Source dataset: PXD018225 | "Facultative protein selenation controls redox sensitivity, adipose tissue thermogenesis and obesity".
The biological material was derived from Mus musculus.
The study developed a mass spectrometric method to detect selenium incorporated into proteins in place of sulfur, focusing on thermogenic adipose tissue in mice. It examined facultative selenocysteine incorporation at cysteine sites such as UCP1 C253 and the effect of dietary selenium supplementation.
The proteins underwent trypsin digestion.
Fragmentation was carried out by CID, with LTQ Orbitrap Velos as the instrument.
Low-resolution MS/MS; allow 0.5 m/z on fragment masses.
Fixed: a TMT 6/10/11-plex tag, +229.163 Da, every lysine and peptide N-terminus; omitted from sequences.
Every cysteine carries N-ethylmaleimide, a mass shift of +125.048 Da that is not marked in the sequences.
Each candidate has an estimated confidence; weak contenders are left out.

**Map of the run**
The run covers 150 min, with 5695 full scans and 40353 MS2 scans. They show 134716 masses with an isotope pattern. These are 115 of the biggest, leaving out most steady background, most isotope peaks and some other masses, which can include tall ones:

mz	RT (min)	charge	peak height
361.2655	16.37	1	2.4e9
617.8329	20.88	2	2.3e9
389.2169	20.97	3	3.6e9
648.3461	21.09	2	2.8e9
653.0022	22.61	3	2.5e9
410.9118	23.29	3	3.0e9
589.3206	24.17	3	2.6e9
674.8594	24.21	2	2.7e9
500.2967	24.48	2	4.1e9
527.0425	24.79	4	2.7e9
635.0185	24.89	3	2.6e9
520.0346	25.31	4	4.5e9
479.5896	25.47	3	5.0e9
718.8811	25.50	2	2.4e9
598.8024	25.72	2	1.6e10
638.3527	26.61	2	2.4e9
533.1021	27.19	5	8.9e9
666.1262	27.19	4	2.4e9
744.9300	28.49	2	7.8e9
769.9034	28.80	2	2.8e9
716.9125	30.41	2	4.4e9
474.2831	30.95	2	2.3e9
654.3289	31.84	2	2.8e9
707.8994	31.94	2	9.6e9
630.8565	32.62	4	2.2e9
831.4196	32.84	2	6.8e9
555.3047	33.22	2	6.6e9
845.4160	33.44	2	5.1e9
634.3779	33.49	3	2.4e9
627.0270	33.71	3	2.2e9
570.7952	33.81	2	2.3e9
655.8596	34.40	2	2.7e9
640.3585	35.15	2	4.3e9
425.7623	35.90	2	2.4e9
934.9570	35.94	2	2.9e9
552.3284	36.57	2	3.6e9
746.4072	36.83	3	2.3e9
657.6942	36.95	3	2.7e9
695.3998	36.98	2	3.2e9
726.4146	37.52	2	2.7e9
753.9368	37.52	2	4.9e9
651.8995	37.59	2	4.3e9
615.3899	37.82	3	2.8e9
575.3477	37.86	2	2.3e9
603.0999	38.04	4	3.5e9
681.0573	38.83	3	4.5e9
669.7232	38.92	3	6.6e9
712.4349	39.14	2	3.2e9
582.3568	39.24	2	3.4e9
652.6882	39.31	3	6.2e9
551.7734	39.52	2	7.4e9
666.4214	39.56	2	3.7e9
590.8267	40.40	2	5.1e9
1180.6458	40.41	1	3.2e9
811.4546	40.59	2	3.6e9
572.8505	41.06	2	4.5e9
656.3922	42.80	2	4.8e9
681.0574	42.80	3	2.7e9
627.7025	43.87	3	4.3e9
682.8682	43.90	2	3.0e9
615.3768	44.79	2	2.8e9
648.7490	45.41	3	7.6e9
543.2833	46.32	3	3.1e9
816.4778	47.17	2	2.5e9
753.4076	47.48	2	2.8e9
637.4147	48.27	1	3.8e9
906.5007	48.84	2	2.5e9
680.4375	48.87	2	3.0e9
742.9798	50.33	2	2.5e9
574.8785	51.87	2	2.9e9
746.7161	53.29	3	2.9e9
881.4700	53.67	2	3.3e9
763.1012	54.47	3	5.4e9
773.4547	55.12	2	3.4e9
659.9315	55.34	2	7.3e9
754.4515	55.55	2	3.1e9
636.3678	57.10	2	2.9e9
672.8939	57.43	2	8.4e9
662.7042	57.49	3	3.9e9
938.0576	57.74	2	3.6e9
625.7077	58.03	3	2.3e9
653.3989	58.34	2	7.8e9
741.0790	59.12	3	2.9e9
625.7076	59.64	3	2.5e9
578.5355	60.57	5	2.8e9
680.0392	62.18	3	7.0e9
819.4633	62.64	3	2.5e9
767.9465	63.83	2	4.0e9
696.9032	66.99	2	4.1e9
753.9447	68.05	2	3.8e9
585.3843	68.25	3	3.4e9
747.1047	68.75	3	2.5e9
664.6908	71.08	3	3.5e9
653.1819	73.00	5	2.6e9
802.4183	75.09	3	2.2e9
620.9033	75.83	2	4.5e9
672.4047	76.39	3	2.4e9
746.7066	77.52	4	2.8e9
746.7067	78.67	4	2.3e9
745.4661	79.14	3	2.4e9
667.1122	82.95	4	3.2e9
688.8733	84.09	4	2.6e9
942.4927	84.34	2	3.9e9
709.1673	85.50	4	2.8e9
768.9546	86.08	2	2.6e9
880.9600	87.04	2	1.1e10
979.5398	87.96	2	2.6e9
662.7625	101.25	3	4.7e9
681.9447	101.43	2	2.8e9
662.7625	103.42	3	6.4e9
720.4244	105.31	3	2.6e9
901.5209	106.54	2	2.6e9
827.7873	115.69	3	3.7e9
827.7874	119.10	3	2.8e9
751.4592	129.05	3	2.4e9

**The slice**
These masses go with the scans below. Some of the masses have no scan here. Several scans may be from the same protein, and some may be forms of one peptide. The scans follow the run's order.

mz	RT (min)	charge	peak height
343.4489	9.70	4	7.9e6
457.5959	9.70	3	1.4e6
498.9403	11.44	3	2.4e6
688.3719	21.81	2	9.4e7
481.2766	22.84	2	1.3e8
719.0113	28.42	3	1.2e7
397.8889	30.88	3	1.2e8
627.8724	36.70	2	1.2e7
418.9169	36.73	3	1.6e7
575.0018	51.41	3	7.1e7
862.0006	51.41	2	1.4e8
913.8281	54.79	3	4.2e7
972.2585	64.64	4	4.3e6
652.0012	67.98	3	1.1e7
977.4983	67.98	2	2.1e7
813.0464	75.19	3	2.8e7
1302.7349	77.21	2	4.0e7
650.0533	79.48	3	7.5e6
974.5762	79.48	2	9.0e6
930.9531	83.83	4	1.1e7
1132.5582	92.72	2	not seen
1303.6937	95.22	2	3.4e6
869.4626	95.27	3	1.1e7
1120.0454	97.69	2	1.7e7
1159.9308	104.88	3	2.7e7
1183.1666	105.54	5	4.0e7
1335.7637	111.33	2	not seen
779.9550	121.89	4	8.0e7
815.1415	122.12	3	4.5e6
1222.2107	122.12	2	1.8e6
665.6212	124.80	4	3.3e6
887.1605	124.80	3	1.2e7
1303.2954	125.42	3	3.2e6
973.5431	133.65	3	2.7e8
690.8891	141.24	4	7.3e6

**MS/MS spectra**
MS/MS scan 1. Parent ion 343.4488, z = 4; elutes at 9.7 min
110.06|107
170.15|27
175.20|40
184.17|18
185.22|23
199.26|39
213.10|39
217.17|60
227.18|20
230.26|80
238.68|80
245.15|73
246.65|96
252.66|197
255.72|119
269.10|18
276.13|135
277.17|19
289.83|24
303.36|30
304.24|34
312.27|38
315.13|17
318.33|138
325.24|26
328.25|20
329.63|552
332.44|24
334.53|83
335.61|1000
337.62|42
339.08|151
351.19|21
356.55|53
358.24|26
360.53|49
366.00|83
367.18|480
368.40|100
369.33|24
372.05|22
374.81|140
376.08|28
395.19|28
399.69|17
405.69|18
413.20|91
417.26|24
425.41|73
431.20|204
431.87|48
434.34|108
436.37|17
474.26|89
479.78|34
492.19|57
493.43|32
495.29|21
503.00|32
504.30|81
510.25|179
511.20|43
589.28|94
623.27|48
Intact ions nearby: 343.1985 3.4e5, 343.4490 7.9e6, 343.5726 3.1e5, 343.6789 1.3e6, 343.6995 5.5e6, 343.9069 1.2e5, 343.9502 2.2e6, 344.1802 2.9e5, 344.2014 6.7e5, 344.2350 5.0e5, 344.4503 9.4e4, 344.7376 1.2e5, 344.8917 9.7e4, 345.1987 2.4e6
Possible identities: {"HHMILPHTR": "secure, 99%"}
From: FAST kinase domain-containing protein 5, mitochondrial (Fastkd5, Q7TMV3)
Annotated peaks: y1 +R (175.20), y2 +T (276.13), y3 +H (413.20), y4 +P (510.25), y4^2 (255.72), y5 +L (623.27), y5^2 (312.27), y7^2 +MI (434.34), y8^3 +H (335.61), b1 +H (367.18), b2 +H (504.30), b2^2 (252.66), b3^2 +M (318.33), b4^2 +I (374.81), b5^2 +L (431.20), b6^2 +P (479.78), y3-H2O (395.19), immonium H (110.06), y4 13C (511.20)

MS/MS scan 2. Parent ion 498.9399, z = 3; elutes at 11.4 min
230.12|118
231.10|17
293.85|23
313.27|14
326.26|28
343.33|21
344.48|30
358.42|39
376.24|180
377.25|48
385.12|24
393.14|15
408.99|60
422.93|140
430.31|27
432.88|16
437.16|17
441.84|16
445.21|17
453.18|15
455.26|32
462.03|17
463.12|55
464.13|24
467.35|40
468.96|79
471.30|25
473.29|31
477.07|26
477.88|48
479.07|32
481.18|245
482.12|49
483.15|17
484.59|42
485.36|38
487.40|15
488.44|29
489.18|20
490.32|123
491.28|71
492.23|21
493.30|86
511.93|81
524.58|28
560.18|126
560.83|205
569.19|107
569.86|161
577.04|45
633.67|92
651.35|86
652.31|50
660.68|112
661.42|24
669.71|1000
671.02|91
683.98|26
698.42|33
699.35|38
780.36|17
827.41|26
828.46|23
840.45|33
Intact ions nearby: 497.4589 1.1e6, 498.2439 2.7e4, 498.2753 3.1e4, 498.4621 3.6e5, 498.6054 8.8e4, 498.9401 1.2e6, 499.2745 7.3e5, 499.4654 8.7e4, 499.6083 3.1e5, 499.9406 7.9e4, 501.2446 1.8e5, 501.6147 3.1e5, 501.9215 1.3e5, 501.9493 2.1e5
Possible identities: no reliable match

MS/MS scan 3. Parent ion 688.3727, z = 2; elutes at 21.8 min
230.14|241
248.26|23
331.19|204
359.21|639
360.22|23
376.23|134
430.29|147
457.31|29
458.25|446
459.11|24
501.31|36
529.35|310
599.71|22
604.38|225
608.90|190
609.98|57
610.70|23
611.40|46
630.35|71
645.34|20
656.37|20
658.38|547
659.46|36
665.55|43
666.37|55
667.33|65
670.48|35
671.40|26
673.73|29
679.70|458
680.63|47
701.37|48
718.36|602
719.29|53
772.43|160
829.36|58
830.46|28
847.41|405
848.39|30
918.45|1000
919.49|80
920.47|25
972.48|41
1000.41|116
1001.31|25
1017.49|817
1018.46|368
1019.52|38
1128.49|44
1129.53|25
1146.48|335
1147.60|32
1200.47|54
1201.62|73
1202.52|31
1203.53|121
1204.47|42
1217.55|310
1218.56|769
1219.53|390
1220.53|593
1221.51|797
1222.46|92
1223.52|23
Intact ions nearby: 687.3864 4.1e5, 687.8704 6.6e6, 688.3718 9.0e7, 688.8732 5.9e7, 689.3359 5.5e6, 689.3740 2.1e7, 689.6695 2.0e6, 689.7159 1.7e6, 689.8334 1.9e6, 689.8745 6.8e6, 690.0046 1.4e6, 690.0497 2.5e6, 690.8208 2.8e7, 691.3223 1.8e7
Possible identities: {"EVAENCK": "secure, 99%"}
From: Isocitrate dehydrogenase [NAD] subunit alpha, mitochondrial (Idh3a, Q9D6R2)
Annotated peaks: y1 +K (376.23), y2 +C (604.38), y3 +N (718.36), y4 +E (847.41), y5 +A (918.45), y6 +V (1017.49), b1 +E (359.21), b2 +V (458.25), b3 +A (529.35), b4 +E (658.38), b5 +N (772.43), b6 +C (1000.41), y3-NH3 (701.37), y4-H2O (829.36), a1 (331.19), a2 (430.29), a3 (501.31), a4 (630.35), a6 (972.48), p-H2O^2 (679.70), b1 13C (360.22), b2 13C (459.11), b4 13C (659.46), y3 13C (719.29), y4 13C (848.39), y5 13C (919.49), b6 13C (1001.31), y6 13C (1018.46)

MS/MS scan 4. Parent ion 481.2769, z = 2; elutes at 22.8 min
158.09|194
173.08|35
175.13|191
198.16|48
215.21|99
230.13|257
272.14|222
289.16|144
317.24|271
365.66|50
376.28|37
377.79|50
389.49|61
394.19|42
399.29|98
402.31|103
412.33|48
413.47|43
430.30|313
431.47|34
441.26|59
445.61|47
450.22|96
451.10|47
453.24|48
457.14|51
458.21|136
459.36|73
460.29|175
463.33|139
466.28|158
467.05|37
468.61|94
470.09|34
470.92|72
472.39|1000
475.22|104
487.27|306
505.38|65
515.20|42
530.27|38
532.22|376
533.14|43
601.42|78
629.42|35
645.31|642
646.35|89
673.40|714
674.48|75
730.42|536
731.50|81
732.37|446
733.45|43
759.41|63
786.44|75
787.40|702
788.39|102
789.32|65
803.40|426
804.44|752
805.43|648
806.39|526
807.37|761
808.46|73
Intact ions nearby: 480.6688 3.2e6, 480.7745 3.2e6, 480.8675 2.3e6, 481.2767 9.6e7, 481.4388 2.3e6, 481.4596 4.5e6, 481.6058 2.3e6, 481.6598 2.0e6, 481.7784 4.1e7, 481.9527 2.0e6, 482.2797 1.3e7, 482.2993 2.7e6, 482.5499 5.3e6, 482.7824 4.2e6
Possible identities: {"SLGWGGR": "secure, 99%"}
From: Alpha-1,3/1,6-mannosyltransferase ALG2 (Alg2, Q9DBE8)
Annotated peaks: y1 +R (175.13), y4 +WGG (475.22), y5 +G (532.22), y6 +L (645.31), b1 +S (317.24), b2 +L (430.30), b3 +G (487.27), b4 +W (673.40), b5 +G (730.42), b6 +G (787.40), y1-NH3 (158.09), y2-NH3 (215.21), y3-NH3 (272.14), y4-NH3 (458.21), y5-NH3 (515.20), b2-H2O (412.33), a2 (402.31), a6 (759.41), y3 or a1 (289.16), p-H2O^2 (472.39), b2 13C (431.47), y5 13C (533.14), y6 13C (646.35), b4 13C (674.48), b5 13C (731.50), b6 13C (788.39)

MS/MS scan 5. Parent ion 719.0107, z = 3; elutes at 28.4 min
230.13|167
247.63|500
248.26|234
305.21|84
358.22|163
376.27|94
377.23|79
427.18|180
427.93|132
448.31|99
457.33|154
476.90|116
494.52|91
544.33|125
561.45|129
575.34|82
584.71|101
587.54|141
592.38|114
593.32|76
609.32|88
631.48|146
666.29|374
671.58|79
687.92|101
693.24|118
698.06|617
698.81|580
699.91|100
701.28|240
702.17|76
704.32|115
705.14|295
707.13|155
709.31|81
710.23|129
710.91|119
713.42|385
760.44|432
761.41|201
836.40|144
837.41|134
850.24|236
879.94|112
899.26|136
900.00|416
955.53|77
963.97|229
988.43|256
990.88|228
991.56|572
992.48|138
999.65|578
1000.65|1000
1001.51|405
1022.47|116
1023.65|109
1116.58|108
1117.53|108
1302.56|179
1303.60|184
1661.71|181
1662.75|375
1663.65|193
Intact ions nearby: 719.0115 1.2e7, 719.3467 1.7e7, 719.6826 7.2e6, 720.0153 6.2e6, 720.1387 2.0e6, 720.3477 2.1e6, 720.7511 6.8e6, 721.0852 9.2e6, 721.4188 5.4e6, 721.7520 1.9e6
Possible identities: {"QVSSECQGEMLDYRR": "secure, 99%"}
From: Golgi apparatus protein 1 (Glg1, Q61543)
Annotated peaks: y3^2 +YRR (247.63), y4 +D (609.32), y4^2 (305.21), y6^2 +ML (427.18), y9^2 +QGE (584.71), y10^2 +C (698.06), y13^2 +SSE (850.24), y14^2 +V (899.26), b1 +Q (358.22), b2 +V (457.33), b3 +S (544.33), b4 +S (631.48), b5 +E (760.44), b6 +C (988.43), b7 +Q (1116.58), b8^2 +G (587.54), b9 +E (1302.56), b12 +MLD (1661.71), b14^2 +YR (990.88), y5-H2O (704.32), y6-NH3 (836.40), y8-NH3 (1022.47), y9-H2O^2 (575.34), p-H2O^3 (713.42), b5 13C (761.41), b9 13C (1303.60)

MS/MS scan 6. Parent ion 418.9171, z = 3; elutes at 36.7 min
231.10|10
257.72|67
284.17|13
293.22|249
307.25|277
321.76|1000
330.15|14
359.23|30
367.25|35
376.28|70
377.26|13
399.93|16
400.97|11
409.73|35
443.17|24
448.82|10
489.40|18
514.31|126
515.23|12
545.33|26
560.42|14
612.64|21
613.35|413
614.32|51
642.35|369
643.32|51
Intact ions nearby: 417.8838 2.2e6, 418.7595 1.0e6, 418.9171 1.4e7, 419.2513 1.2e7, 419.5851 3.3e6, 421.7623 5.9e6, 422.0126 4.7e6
Possible identities: {"HFVPWLAR": "probable, 85%"}
Annotated peaks: y3 +LAR (359.23), y4 +W (545.33), y5 +P (642.35), y5^2 (321.76), b1 +H (367.25), b2 +F (514.31), b2^2 (257.72), b3 +V (613.35), b3^2 (307.25), b2 13C (515.23), b3 13C (614.32), y5 13C (643.32)

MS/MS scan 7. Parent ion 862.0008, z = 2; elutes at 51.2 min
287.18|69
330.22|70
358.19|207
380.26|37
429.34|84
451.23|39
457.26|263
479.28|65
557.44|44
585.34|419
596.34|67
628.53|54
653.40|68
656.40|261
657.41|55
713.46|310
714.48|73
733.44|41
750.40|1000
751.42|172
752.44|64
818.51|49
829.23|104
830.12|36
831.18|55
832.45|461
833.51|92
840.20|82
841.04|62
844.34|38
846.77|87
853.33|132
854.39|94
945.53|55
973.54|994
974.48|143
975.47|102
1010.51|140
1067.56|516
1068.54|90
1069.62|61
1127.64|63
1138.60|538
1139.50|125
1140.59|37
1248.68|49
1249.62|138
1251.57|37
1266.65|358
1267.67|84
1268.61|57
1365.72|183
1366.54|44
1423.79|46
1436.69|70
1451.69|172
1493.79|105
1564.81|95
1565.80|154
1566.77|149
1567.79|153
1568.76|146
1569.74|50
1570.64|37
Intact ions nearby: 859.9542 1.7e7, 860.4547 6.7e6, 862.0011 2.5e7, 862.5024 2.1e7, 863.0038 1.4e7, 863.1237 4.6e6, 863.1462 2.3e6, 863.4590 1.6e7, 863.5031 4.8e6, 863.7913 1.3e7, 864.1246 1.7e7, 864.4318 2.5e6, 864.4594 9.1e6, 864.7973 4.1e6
Possible identities: {"GAVQAGFLPGPAGVPR": "secure, 99%"}
From: Exocyst complex component 8 (Exoc8, Q6PGF7)
Annotated peaks: y6 (596.34), y7 +G (653.40), y8 +P (750.40), y10 +FL (1010.51), y11 +G (1067.56), y12 +A (1138.60), y13 +Q (1266.65), y14 +V (1365.72), y15 +A (1436.69), b1 +G (287.18), b2 +A (358.19), b3 +V (457.26), b4 +Q (585.34), b5 +A (656.40), b6 +G (713.46), b8 +FL (973.54), b10 +PG (1127.64), b14 (1451.69), y8-NH3 (733.44), y13-H2O (1248.68), y13-NH3 (1249.62), a2 (330.22), a3 (429.34), a4 (557.44), a7 (832.45), a8 (945.53), a14 (1423.79), b5 13C (657.41), b6 13C (714.48), y8 13C (751.42), b8 13C (974.48), y11 13C (1068.54), y12 13C (1139.50), y13 13C (1267.67), y14 13C (1366.54)

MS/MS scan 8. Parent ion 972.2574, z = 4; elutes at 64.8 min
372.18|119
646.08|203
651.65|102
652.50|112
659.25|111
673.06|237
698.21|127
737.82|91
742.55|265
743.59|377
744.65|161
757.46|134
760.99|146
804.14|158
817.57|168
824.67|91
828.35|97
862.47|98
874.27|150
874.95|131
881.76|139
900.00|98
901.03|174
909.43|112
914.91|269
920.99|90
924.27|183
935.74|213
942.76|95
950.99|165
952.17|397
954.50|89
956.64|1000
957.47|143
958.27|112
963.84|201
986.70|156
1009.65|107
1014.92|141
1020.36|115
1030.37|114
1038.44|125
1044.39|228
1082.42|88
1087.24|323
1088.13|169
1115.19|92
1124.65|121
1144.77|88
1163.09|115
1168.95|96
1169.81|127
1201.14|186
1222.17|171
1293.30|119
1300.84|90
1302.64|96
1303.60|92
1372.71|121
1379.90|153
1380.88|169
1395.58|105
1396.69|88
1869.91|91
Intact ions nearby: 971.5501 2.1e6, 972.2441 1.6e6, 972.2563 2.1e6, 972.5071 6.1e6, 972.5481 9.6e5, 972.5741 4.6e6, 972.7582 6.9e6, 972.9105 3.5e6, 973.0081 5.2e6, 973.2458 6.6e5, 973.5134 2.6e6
Possible identities: {"KAVLASM(+15.99)DNENMHTPDIGGQGTTSQAIQDIIR": "probable, 85%", "KAVLASMDNENM(+15.99)HTPDIGGQGTTSQAIQDIIR": "outside chance, 5%"}
These differ only in where the modification sits.
From: Isocitrate dehydrogenase [NAD] subunit gamma 1, mitochondrial (Idh3g, P70404)
Annotated peaks (first sequence): y8 (956.64), y10 +TS (1144.77), y12 +GT (1302.64), y18 (1869.91), y18^2 (935.74), b8^2 (646.08), b11^2 +NEN (824.67), b16^2 (1115.19), b16^3 (743.59), b22^3 (914.91), b25^3 +TSQ (1020.36), y6 or b3 (757.46), y7 or y23^3 (828.35), y8 13C (957.47), y12 13C (1303.60)

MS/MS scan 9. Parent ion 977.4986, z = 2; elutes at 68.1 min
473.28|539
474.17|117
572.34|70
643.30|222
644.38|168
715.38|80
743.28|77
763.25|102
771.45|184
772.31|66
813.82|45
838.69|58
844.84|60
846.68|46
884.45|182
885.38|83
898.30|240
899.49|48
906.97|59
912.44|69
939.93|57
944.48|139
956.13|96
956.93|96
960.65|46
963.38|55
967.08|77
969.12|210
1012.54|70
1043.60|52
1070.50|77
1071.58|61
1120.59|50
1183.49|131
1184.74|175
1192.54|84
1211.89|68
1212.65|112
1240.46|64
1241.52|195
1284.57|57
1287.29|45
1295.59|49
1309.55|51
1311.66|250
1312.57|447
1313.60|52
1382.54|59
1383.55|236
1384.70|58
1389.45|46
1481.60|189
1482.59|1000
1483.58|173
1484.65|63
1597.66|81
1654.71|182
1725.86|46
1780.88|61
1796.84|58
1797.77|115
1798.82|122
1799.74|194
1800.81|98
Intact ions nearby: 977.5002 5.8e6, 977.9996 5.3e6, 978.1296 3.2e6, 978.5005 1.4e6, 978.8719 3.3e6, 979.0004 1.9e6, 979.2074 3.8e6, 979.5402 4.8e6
Possible identities: {"AGDVGNCVLGAPQWGR": "probable, 90%"}
From: Raftlin (Rftn1, Q6A0D4)
Annotated peaks: y5 (643.30), y7 +GA (771.45), y8 +L (884.45), y12 (1382.54), y13 +V (1481.60), b3 +AGD (473.28), b4 +V (572.34), b6 +GN (743.28), b8 +CV (1070.50), b9 +L (1183.49), b10 +G (1240.46), b11 +A (1311.66), a6 (715.38), a10 (1212.65), b3 13C (474.17), y7 13C (772.31), y8 13C (885.38), b8 13C (1071.58)

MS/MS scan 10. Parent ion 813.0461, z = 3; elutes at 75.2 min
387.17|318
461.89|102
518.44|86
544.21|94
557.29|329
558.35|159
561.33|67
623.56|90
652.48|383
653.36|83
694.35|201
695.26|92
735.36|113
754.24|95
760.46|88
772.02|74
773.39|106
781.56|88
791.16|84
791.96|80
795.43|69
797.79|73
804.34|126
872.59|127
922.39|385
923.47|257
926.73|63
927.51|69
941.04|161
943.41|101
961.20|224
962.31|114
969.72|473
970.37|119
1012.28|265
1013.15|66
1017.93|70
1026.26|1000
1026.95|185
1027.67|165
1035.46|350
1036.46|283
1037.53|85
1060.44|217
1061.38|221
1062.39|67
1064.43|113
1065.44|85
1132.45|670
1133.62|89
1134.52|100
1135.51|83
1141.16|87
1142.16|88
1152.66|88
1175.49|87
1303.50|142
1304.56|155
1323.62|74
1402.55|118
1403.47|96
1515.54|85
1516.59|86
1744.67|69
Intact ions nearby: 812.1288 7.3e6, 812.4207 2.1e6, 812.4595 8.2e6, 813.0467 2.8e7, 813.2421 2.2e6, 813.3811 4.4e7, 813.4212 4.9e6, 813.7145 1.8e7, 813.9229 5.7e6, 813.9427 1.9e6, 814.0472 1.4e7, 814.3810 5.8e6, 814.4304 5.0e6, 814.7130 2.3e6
Possible identities: {"SCCTSVNEVICHGIPDR": "secure, 99%"}
From: Methionine aminopeptidase 1 (Metap1, Q8BP48)
Annotated peaks: y3 +PDR (387.17), y5 +GI (557.29), y6 +H (694.35), y7 +C (922.39), y7^2 (461.89), y8 +I (1035.46), y8^2 (518.44), y9 +V (1134.52), y16^2 (1061.38), b6 (1060.44), b8 +NE (1303.50), b8^2 (652.48), b9 +V (1402.55), b10 +I (1515.54), b11^2 +C (872.59), b12^2 +H (941.04), b13^2 +G (969.72), b14^2 +I (1026.26), b16^2 +PD (1132.45), b5-H2O (943.41), b3 or y13-H2O^2 (773.39), y5 13C (558.35), y6 13C (695.26), y7 13C (923.47), y8 13C (1036.46), y9 13C (1135.51), b9 13C (1403.47), b10 13C (1516.59)

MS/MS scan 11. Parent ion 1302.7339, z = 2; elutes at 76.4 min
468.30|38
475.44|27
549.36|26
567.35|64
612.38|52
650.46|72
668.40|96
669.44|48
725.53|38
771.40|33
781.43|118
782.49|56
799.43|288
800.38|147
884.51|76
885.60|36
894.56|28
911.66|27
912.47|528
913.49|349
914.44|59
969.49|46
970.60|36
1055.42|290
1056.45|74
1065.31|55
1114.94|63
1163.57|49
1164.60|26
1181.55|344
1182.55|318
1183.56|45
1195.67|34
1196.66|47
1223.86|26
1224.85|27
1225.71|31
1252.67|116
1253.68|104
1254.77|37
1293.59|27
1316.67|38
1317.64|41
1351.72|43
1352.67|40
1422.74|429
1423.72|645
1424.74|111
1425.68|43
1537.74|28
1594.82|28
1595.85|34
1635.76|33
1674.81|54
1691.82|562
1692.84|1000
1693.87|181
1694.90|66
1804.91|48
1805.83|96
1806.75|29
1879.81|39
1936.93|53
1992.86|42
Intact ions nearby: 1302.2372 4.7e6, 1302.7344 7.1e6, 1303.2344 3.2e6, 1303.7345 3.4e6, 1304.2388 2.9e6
Possible identities: {"HTVTMIPGDGIGPELMLHVK via the M+1 peak": "secure, 99%"}
From: Isocitrate dehydrogenase [NAD] subunit gamma 1, mitochondrial (Idh3g, P70404)
Annotated peaks: y2 +VK (475.44), y3 +H (612.38), y4 +L (725.53), y6 +LM (969.49), y8 +PE (1195.67), y9 +G (1252.67), y11 +GI (1422.74), y12 +D (1537.74), y13 +G (1594.82), y14 +P (1691.82), y15 +I (1804.91), b2 +HT (468.30), b3 +V (567.35), b4 +T (668.40), b5 +M (799.43), b6 +I (912.47), b9 +PGD (1181.55), b11 +GI (1351.72), y14-NH3 (1674.81), b3-H2O (549.36), b4-H2O (650.46), b5-H2O (781.43), b6-H2O (894.56), b9-H2O (1163.57), a5 (771.40), a6 (884.51), b4 13C (669.44), b5-H2O 13C (782.49), b5 13C (800.38), b6 13C (913.49), y6 13C (970.60), b9-H2O 13C (1164.60), b9 13C (1182.55), y9 13C (1253.68), b11 13C (1352.67), y13 13C (1595.85)

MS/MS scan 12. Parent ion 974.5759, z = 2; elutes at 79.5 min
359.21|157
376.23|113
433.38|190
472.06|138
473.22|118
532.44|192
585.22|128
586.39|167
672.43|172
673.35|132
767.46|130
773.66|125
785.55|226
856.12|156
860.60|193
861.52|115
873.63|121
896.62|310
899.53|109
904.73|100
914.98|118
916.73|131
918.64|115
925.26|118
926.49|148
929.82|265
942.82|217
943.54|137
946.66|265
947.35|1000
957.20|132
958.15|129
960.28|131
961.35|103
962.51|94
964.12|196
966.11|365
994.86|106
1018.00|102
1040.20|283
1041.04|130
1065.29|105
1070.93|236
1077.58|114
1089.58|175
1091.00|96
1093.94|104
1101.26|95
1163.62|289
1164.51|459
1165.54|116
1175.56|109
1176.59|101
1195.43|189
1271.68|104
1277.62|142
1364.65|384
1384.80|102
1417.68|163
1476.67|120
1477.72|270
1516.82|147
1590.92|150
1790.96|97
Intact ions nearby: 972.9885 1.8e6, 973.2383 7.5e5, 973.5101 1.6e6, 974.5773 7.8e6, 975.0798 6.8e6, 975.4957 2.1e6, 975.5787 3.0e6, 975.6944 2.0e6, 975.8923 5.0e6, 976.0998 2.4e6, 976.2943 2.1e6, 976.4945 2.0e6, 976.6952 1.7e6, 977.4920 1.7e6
Possible identities: {"ELLSISSESLQVGK": "secure, 99%"}
From: Suppressor of IKBKE 1 (Sike1, Q9CPR7)
Annotated peaks: y1 +K (376.23), y2 +G (433.38), y3 +V (532.44), y5 +LQ (773.66), y6 +S (860.60), y9 +SSE (1163.62), b1 +E (359.21), b4 +LLS (672.43), b5 +I (785.55), b9 (1175.56), b5-H2O (767.46), y6 13C (861.52), b9 13C (1176.59)

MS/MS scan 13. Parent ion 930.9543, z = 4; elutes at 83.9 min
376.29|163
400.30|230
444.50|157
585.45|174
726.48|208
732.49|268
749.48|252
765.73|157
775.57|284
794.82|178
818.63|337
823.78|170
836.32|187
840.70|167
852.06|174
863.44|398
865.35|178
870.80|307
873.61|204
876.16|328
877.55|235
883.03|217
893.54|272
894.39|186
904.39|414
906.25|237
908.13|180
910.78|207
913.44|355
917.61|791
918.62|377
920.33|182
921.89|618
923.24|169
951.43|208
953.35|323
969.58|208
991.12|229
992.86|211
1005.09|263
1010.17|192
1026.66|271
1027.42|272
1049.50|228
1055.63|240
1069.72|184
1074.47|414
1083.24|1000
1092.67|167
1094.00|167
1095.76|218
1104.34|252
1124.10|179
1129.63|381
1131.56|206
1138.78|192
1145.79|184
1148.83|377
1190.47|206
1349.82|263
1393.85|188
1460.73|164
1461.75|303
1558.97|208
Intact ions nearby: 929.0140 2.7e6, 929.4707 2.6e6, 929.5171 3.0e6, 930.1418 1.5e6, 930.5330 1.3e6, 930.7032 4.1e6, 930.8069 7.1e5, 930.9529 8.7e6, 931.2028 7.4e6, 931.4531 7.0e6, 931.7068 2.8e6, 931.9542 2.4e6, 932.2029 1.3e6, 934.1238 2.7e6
Possible identities: {"RGSDELFSTCVSNGPFIMSSSASAANGNDSK via the M+1 peak": "secure, 98%"}
From: Polypyrimidine tract-binding protein 1 (Ptbp1, P17225)
Annotated peaks: y1 +K (376.29), y5 (749.48), y6 +N (863.44), y9 +SAA (1092.67), b6^2 (444.50), b11^2 (775.57), b13^2 +SN (876.16), b14^2 +G (904.39), b15^2 +P (953.35), b16^2 +F (1026.66), b17^2 +I (1083.24), b18^2 +M (1148.83), b24^2 (1393.85)

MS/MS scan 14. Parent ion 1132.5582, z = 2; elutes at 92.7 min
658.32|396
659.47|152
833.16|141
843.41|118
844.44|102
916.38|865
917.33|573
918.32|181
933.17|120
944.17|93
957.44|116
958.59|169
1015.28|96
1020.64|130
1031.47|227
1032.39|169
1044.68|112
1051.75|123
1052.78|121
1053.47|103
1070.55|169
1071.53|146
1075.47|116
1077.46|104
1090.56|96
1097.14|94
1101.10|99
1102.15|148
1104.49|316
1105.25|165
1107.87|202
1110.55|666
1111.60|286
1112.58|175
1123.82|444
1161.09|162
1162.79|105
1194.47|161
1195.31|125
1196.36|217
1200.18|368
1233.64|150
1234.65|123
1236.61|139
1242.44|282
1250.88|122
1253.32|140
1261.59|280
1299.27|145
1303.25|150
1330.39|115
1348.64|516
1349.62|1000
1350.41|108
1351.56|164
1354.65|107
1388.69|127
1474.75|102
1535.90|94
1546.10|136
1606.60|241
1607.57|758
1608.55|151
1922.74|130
Possible identities: {"LSLDGQNIYN(+0.98)ACCTLR": "favoured, 70%"}
From: Polypyrimidine tract-binding protein 1 (Ptbp1, P17225), if the peptide is right
Annotated peaks: y6 (916.38), y7 +N(+0.98) (1031.47), y8 +Y (1194.47), y12 (1606.60), b4 (658.32), b6 +GQ (843.41), b7 +N (957.44), b8 +I (1070.55), b9 +Y (1233.64), b10 +N(+0.98) (1348.64), b8-NH3 (1053.47), p-H2O^2 (1123.82), b4 13C (659.47), y6 13C (917.33), y7 13C (1032.39), b8 13C (1071.53), y8 13C (1195.31), b9 13C (1234.65)

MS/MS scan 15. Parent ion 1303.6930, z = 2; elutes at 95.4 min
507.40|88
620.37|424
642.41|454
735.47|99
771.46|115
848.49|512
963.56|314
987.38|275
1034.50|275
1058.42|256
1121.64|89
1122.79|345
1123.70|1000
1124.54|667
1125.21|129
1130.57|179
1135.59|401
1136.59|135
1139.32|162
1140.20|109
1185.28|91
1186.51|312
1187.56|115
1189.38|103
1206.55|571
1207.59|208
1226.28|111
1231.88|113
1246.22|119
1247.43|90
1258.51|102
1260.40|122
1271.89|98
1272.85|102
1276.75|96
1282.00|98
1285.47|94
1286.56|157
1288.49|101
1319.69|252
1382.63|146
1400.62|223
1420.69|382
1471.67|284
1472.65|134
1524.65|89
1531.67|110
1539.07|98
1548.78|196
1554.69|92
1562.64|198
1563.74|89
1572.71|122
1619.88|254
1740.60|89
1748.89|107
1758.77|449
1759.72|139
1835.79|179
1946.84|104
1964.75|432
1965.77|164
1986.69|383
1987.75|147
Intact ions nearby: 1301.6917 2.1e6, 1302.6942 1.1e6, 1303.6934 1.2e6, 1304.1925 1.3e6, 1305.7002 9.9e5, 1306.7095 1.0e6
Possible identities: {"VPTDESEAQTLATADLDLMK": "secure, 99%"}
From: Anion exchange protein 2 (Slc4a2, P13808)
Annotated peaks: y3 +LMK (620.37), y4 +D (735.47), y5 +L (848.49), y6 +D (963.56), y7 +A (1034.50), y8 +T (1135.59), y9 +A (1206.55), y10 +L (1319.69), y11 +T (1420.69), y12 +Q (1548.78), y13 +A (1619.88), y14 +E (1748.89), y15 +S (1835.79), y16 +E (1964.75), b4 (642.41), b5 +E (771.46), b7 +SE (987.38), b8 +A (1058.42), b9 +Q (1186.51), b11 +TL (1400.62), b12 +A (1471.67), b13 +T (1572.71), b15 +AD (1758.77), b11-H2O (1382.63), b13-H2O (1554.69), y8 13C (1136.59), b9 13C (1187.56), y9 13C (1207.59), b12 13C (1472.65), b15 13C (1759.72), y16 13C (1965.77)

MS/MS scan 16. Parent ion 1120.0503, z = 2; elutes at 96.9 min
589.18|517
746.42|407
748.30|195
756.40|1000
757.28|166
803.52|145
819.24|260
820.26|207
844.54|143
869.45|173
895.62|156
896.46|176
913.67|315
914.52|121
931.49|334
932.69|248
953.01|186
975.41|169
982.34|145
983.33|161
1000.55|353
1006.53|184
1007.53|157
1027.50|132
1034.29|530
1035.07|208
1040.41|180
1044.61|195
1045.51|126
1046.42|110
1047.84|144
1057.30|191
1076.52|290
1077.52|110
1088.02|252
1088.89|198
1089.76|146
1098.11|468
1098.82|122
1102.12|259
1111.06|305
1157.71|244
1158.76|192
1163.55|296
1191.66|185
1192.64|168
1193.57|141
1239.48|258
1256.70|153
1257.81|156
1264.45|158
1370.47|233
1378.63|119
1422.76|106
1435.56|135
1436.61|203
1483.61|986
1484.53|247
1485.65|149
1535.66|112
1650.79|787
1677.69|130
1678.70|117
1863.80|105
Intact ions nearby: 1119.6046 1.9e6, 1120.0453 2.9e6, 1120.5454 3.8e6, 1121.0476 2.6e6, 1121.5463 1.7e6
Possible identities: {"DETQEHQPLQLEEEQR via the M+1 peak": "outside chance, 25%"}
From: Kinesin-like protein KIFC2 (Kifc2, O08672), if the peptide is right
Annotated peaks: y6 (803.52), y7 +Q (931.49), y8 +L (1044.61), y12 (1535.66), b10 (1435.56), b12 +LE (1677.69), y8-NH3 (1027.50), y7 13C (932.69), y8 13C (1045.51), b12 13C (1678.70)

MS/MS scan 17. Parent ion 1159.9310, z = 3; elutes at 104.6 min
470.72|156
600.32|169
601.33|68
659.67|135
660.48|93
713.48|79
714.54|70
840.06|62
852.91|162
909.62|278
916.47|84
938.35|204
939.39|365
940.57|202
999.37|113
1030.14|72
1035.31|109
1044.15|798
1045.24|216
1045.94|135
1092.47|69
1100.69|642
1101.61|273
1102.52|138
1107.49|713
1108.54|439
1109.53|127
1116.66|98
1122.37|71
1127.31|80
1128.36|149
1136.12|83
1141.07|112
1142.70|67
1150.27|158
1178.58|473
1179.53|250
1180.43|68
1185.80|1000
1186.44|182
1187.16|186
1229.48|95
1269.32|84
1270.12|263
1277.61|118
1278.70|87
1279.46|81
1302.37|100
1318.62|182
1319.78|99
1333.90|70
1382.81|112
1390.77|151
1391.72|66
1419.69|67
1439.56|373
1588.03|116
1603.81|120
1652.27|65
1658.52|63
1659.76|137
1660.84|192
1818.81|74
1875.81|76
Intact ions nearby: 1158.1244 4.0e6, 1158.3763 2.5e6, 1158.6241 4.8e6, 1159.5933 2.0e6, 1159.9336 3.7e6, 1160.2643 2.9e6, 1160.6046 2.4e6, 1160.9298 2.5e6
Possible identities: {"RETVFCLDEQELGPDLVAPAPELPAEQR via the M+1 peak": "probable, 90%"}
From: Conserved oligomeric Golgi complex subunit 8 (Cog8, Q9JJA2)
Annotated peaks: y5 (600.32), y6 +L (713.48), y8 +PE (939.39), y8^2 (470.72), y10 +PA (1107.49), y11 +A (1178.58), y12 +V (1277.61), y13 +L (1390.77), y16 +GPD (1659.76), b8 (1318.62), b8^2 (659.67), b11^2 +EQE (852.91), b12^2 +L (909.62), b15^2 +GPD (1044.15), b16^2 +L (1100.69), b17^2 +V (1150.27), b18^2 +A (1185.80), b20^2 +PA (1270.12), b22^2 +PE (1382.81), b23^2 +L (1439.56), b26^2 +PAE (1588.03), b27^2 +Q (1652.27), b17-H2O^2 (1141.07), a9 (1419.69), y5 13C (601.33), y8 13C (940.57), y10 13C (1108.54), y11 13C (1179.53), y12 13C (1278.70), b8 13C (1319.78), y13 13C (1391.72)

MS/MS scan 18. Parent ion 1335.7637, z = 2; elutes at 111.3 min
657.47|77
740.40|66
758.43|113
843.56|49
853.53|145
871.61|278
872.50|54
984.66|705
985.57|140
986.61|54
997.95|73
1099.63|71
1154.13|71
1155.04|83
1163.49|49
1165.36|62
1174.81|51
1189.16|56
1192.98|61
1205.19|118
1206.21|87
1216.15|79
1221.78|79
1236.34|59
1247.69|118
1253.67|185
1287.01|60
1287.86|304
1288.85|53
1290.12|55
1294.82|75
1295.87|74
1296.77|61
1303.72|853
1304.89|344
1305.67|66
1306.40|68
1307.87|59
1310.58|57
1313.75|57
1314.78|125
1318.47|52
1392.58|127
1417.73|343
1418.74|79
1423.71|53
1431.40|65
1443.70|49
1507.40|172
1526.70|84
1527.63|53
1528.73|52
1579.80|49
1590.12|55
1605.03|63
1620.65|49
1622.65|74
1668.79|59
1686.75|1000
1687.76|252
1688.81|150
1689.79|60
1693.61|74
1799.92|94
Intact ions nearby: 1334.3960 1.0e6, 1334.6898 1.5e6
Possible identities: {"VQTVTLIPGDGIGPEISASVMK": "probable, 90%"}
From: Isocitrate dehydrogenase [NAD] subunit alpha, mitochondrial (Idh3a, Q9D6R2)
Annotated peaks: y10 (1247.69), y12 +GI (1417.73), y15 +PGD (1686.75), y16 +I (1799.92), b4 (657.47), b5 +T (758.43), b6 +L (871.61), b7 +I (984.66), b10 +PGD (1253.67), b11 +G (1310.58), b12 +I (1423.71), y15-H2O (1668.79), b5-H2O (740.40), b6-H2O (853.53), a6 (843.56), b6 13C (872.50), b7 13C (985.57), y12 13C (1418.74), y15 13C (1687.76)

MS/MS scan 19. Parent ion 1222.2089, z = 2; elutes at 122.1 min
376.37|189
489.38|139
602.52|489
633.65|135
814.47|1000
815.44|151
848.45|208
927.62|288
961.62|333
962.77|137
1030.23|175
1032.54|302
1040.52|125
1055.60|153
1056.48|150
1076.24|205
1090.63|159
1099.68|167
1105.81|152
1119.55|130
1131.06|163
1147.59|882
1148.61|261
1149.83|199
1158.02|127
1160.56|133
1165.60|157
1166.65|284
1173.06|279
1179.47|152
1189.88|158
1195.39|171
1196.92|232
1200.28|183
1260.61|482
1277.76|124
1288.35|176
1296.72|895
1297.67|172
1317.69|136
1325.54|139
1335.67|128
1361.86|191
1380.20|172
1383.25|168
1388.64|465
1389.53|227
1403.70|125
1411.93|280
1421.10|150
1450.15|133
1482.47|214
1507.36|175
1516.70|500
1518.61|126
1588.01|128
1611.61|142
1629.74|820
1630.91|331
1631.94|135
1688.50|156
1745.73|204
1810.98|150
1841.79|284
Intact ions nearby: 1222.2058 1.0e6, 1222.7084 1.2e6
Possible identities: {"QFQSQLADLQQLPDILK": "secure, 99%"}
From: Outer dense fiber protein 2 (Odf2, A3KGV1)
Annotated peaks: y1 +K (376.37), y2 +L (489.38), y3 +I (602.52), y5 +PD (814.47), y6 +L (927.62), y7 +Q (1055.60), y9 +LQ (1296.72), y10 +D (1411.93), y14 (1810.98), b5 (848.45), b6 +L (961.62), b7 +A (1032.54), b8 +D (1147.59), b9 +L (1260.61), b10 +Q (1388.64), b11 +Q (1516.70), b12 +L (1629.74), b14 +PD (1841.79), y8-H2O (1165.60), y8-NH3 (1166.65), a8 (1119.55), y5 13C (815.44), b6 13C (962.77), b8 13C (1148.61), y9 13C (1297.67), b10 13C (1389.53), b12 13C (1630.91)

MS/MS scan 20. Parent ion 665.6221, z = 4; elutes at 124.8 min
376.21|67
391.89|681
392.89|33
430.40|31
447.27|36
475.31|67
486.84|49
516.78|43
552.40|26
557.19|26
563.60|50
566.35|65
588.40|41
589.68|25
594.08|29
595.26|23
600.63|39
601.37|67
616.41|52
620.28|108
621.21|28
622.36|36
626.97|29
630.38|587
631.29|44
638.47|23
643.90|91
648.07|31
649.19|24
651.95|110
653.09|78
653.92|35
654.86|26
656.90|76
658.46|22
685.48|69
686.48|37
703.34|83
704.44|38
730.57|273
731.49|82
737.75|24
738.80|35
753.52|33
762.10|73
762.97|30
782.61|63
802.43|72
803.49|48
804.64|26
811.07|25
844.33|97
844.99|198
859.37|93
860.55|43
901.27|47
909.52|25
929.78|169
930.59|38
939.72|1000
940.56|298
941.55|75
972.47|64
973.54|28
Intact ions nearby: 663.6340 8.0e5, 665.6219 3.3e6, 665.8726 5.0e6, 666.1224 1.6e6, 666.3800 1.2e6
Possible identities: {"LGDGMVGLCPLAHMQPPLVK": "secure, 99%"}
From: FAST kinase domain-containing protein 5, mitochondrial (Fastkd5, Q7TMV3)
Annotated peaks: y1 +K (376.21), y2 +V (475.31), y3 +L (588.40), y4 +P (685.48), y5^2 +P (391.89), y11^2 (730.57), y12^2 +C (844.33), y14^2 +GL (929.78), y14^3 (620.28), b5 (703.34), b6 +V (802.43), b7 +G (859.37), b8 +L (972.47), b15^2 (939.72), y4 13C (686.48), b5 13C (704.44), b7 13C (860.55), b8 13C (973.54)

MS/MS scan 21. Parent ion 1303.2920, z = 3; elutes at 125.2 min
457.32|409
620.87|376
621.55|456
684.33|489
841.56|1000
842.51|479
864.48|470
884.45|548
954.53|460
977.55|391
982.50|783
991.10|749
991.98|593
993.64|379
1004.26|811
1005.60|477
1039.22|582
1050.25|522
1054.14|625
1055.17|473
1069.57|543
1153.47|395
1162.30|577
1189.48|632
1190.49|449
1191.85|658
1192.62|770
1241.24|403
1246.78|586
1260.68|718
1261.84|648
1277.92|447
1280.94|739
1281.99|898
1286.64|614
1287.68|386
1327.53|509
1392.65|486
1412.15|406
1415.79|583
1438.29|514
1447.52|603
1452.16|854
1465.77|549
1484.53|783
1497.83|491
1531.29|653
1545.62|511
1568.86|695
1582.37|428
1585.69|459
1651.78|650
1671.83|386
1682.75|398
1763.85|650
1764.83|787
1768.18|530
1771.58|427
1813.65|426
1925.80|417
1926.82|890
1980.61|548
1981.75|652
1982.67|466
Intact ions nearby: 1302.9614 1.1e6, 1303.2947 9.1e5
Possible identities: {"AILGVQEENGAWSCLPLTCDHNAWN(+0.98)EAELSR via the M+1 peak": "outside chance, 15%", "AILGVQEENGAWSCLPLTCDHN(+0.98)AWNEAELSR via the M+1 peak": "outside chance, 10%", "AILGVQEENGAWSCLPLTCDHNAWNEAELSR via the M+2 peak": "outside chance, 5%", "AILGVQEEN(+0.98)GAWSCLPLTCDHNAWNEAELSR via the M+1 peak": "outside chance, 5%"}
The 1 Da shift has two readings: isotope or deamidation.
From: [Pyruvate dehydrogenase [acetyl-transferring]]-phosphatase 2, mitochondrial (Pdp2, Q504M2), if the peptide is right
Annotated peaks (first sequence): y8 (1005.60), y11 +HNA (1327.53), y14 +TCD (1771.58), y18^2 (1162.30), y24^2 (1484.53), b8 (1069.57), b12 (1497.83), b23^2 (1452.16)

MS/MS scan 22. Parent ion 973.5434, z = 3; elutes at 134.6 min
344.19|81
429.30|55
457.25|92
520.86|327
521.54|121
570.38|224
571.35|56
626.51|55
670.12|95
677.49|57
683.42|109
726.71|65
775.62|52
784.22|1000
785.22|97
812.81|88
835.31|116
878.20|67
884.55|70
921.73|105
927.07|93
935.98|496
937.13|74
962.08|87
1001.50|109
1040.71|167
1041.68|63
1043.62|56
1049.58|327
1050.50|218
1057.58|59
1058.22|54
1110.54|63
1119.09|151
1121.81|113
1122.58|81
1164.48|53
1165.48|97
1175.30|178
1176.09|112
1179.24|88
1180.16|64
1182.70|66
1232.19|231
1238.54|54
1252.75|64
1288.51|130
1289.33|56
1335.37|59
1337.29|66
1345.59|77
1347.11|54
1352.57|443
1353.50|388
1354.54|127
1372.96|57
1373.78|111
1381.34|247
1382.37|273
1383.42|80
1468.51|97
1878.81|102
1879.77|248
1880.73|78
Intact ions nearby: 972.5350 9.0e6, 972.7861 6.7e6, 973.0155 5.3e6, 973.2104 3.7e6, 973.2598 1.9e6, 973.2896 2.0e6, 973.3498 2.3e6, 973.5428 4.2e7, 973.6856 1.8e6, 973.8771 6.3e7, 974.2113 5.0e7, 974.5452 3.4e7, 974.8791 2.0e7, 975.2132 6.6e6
Possible identities: {"NLILKPGGSLDGMDMLQNFLQR": "secure, 99%"}
From: Neurolysin, mitochondrial (Nln, Q91YP2)
Annotated peaks: y5 (677.49), y8 +MLQ (1049.58), y9 +D (1164.48), y11 +GM (1352.57), y17 (1878.81), y19^2 +LK (1175.30), y21^2 +LI (1288.51), b1 +N (344.19), b2 +L (457.25), b3 +I (570.38), b4 +L (683.42), b5 +K (1040.71), b5^2 (520.86), b8^2 +PGG (626.51), b9^2 +S (670.12), b10^2 +L (726.71), b11^2 +D (784.22), b12^2 +G (812.81), b13^2 +M (878.20), b14^2 +D (935.98), b15^2 +M (1001.50), b16^2 +L (1057.58), b17^2 +Q (1121.81), b21^2 (1372.96), a2 (429.30), b3 13C (571.35), b5 13C (1041.68), y8 13C (1050.50), y11 13C (1353.50)

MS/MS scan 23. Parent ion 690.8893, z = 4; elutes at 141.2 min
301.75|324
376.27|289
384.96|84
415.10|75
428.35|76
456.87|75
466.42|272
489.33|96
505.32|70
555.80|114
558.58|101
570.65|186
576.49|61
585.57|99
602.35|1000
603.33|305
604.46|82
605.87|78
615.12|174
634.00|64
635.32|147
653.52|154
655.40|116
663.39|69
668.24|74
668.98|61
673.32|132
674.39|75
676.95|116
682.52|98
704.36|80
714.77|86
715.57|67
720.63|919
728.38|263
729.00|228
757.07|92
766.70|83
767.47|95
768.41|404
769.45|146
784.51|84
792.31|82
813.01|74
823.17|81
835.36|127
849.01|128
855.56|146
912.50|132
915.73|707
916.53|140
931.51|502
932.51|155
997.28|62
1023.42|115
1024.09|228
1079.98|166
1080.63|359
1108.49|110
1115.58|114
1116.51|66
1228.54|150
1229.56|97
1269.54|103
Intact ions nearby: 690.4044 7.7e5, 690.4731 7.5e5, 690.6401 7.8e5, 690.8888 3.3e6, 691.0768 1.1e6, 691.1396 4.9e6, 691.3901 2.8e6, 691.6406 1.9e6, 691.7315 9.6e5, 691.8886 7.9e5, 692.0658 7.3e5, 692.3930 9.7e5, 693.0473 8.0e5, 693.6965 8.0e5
Possible identities: {"NPDVLYPSLNIGSFDLAIPEK": "secure, 99%"}
From: Alpha-1,3/1,6-mannosyltransferase ALG2 (Alg2, Q9DBE8)
Annotated peaks: y1 +K (376.27), y2 +E (505.32), y3 +P (602.35), y3^2 (301.75), y10^2 (653.52), y15^2 (915.73), y16^2 +Y (997.28), b4 (655.40), b5 +L (768.41), b6^2 +Y (466.42), b8 +PS (1115.58), b9 +L (1228.54), b11^2 +NI (728.38), b12^2 +G (757.07), b17^2 (1023.42), b18^2 +I (1079.98), b6 or b15^2 (931.51), y3 13C (603.33), b8 13C (1116.51), b9 13C (1229.56)

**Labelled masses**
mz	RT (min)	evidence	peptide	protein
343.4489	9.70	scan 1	HHMILPHTR	Fastkd5
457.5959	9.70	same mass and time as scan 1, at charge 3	HHMILPHTR	Fastkd5
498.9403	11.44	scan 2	unassigned	-
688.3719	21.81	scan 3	EVAENCK	Idh3a
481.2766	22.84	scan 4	SLGWGGR	Alg2
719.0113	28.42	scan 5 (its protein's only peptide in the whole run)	QVSSECQGEMLDYRR	Glg1 (rests on one peptide)
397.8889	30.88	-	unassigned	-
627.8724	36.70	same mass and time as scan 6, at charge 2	HFVPWLAR	-
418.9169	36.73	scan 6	HFVPWLAR	-
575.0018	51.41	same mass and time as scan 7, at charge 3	GAVQAGFLPGPAGVPR	Exoc8
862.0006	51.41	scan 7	GAVQAGFLPGPAGVPR	Exoc8
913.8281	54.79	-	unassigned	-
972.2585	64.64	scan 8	KAVLASM(+15.99)DNENMHTPDIGGQGTTSQAIQDIIR (site uncertain)	Idh3g
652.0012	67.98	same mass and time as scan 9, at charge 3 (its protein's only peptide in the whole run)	AGDVGNCVLGAPQWGR	Rftn1 (rests on one peptide)
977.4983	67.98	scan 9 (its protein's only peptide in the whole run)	AGDVGNCVLGAPQWGR	Rftn1 (rests on one peptide)
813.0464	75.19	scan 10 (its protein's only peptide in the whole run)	SCCTSVNEVICHGIPDR	Metap1 (rests on one peptide)
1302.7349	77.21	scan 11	HTVTMIPGDGIGPELMLHVK via the M+1 peak	Idh3g
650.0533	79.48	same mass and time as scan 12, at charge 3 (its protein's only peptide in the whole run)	ELLSISSESLQVGK	Sike1 (rests on one peptide)
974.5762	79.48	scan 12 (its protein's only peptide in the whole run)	ELLSISSESLQVGK	Sike1 (rests on one peptide)
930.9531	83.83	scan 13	RGSDELFSTCVSNGPFIMSSSASAANGNDSK via the M+1 peak	Ptbp1
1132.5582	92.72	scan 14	LSLDGQNIYN(+0.98)ACCTLR (uncertain)	Ptbp1, if the peptide is right
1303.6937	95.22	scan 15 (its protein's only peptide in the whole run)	VPTDESEAQTLATADLDLMK	Slc4a2 (rests on one peptide)
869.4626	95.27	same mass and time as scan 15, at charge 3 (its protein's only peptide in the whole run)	VPTDESEAQTLATADLDLMK	Slc4a2 (rests on one peptide)
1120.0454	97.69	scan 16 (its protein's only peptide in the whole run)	DETQEHQPLQLEEEQR via the M+1 peak (only a guess)	Kifc2, if the peptide is right (rests on one peptide)
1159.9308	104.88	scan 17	RETVFCLDEQELGPDLVAPAPELPAEQR via the M+1 peak	Cog8
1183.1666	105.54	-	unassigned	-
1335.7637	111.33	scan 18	VQTVTLIPGDGIGPEISASVMK	Idh3a
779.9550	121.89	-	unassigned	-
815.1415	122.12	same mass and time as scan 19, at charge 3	QFQSQLADLQQLPDILK	Odf2
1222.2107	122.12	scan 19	QFQSQLADLQQLPDILK	Odf2
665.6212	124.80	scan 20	LGDGMVGLCPLAHMQPPLVK	Fastkd5
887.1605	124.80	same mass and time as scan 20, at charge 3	LGDGMVGLCPLAHMQPPLVK	Fastkd5
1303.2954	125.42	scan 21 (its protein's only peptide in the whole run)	AILGVQEENGAWSCLPLTCDHNAWN(+0.98)EAELSR via the M+1 peak (only a guess)	Pdp2, if the peptide is right (rests on one peptide)
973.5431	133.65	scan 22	NLILKPGGSLDGMDMLQNFLQR	Nln
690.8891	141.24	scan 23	NPDVLYPSLNIGSFDLAIPEK	Alg2

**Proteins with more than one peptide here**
- Scans 1 and 20: 2 peptides of FAST kinase domain-containing protein 5, mitochondrial (Fastkd5, Q7TMV3). These scans cover residues 577-585 and 675-694 of its 762 residues.
- Scans 3 and 18: 2 peptides of Isocitrate dehydrogenase [NAD] subunit alpha, mitochondrial (Idh3a, Q9D6R2). These scans cover residues 31-52 and 217-223 of its 366 residues.
- Scans 4 and 23: 2 peptides of Alpha-1,3/1,6-mannosyltransferase ALG2 (Alg2, Q9DBE8). These scans cover residues 78-84 and 195-215 of its 415 residues.
- Scans 8 and 11: 2 peptides of Isocitrate dehydrogenase [NAD] subunit gamma 1, mitochondrial (Idh3g, P70404). These scans cover residues 55-74 and 350-381 of its 393 residues.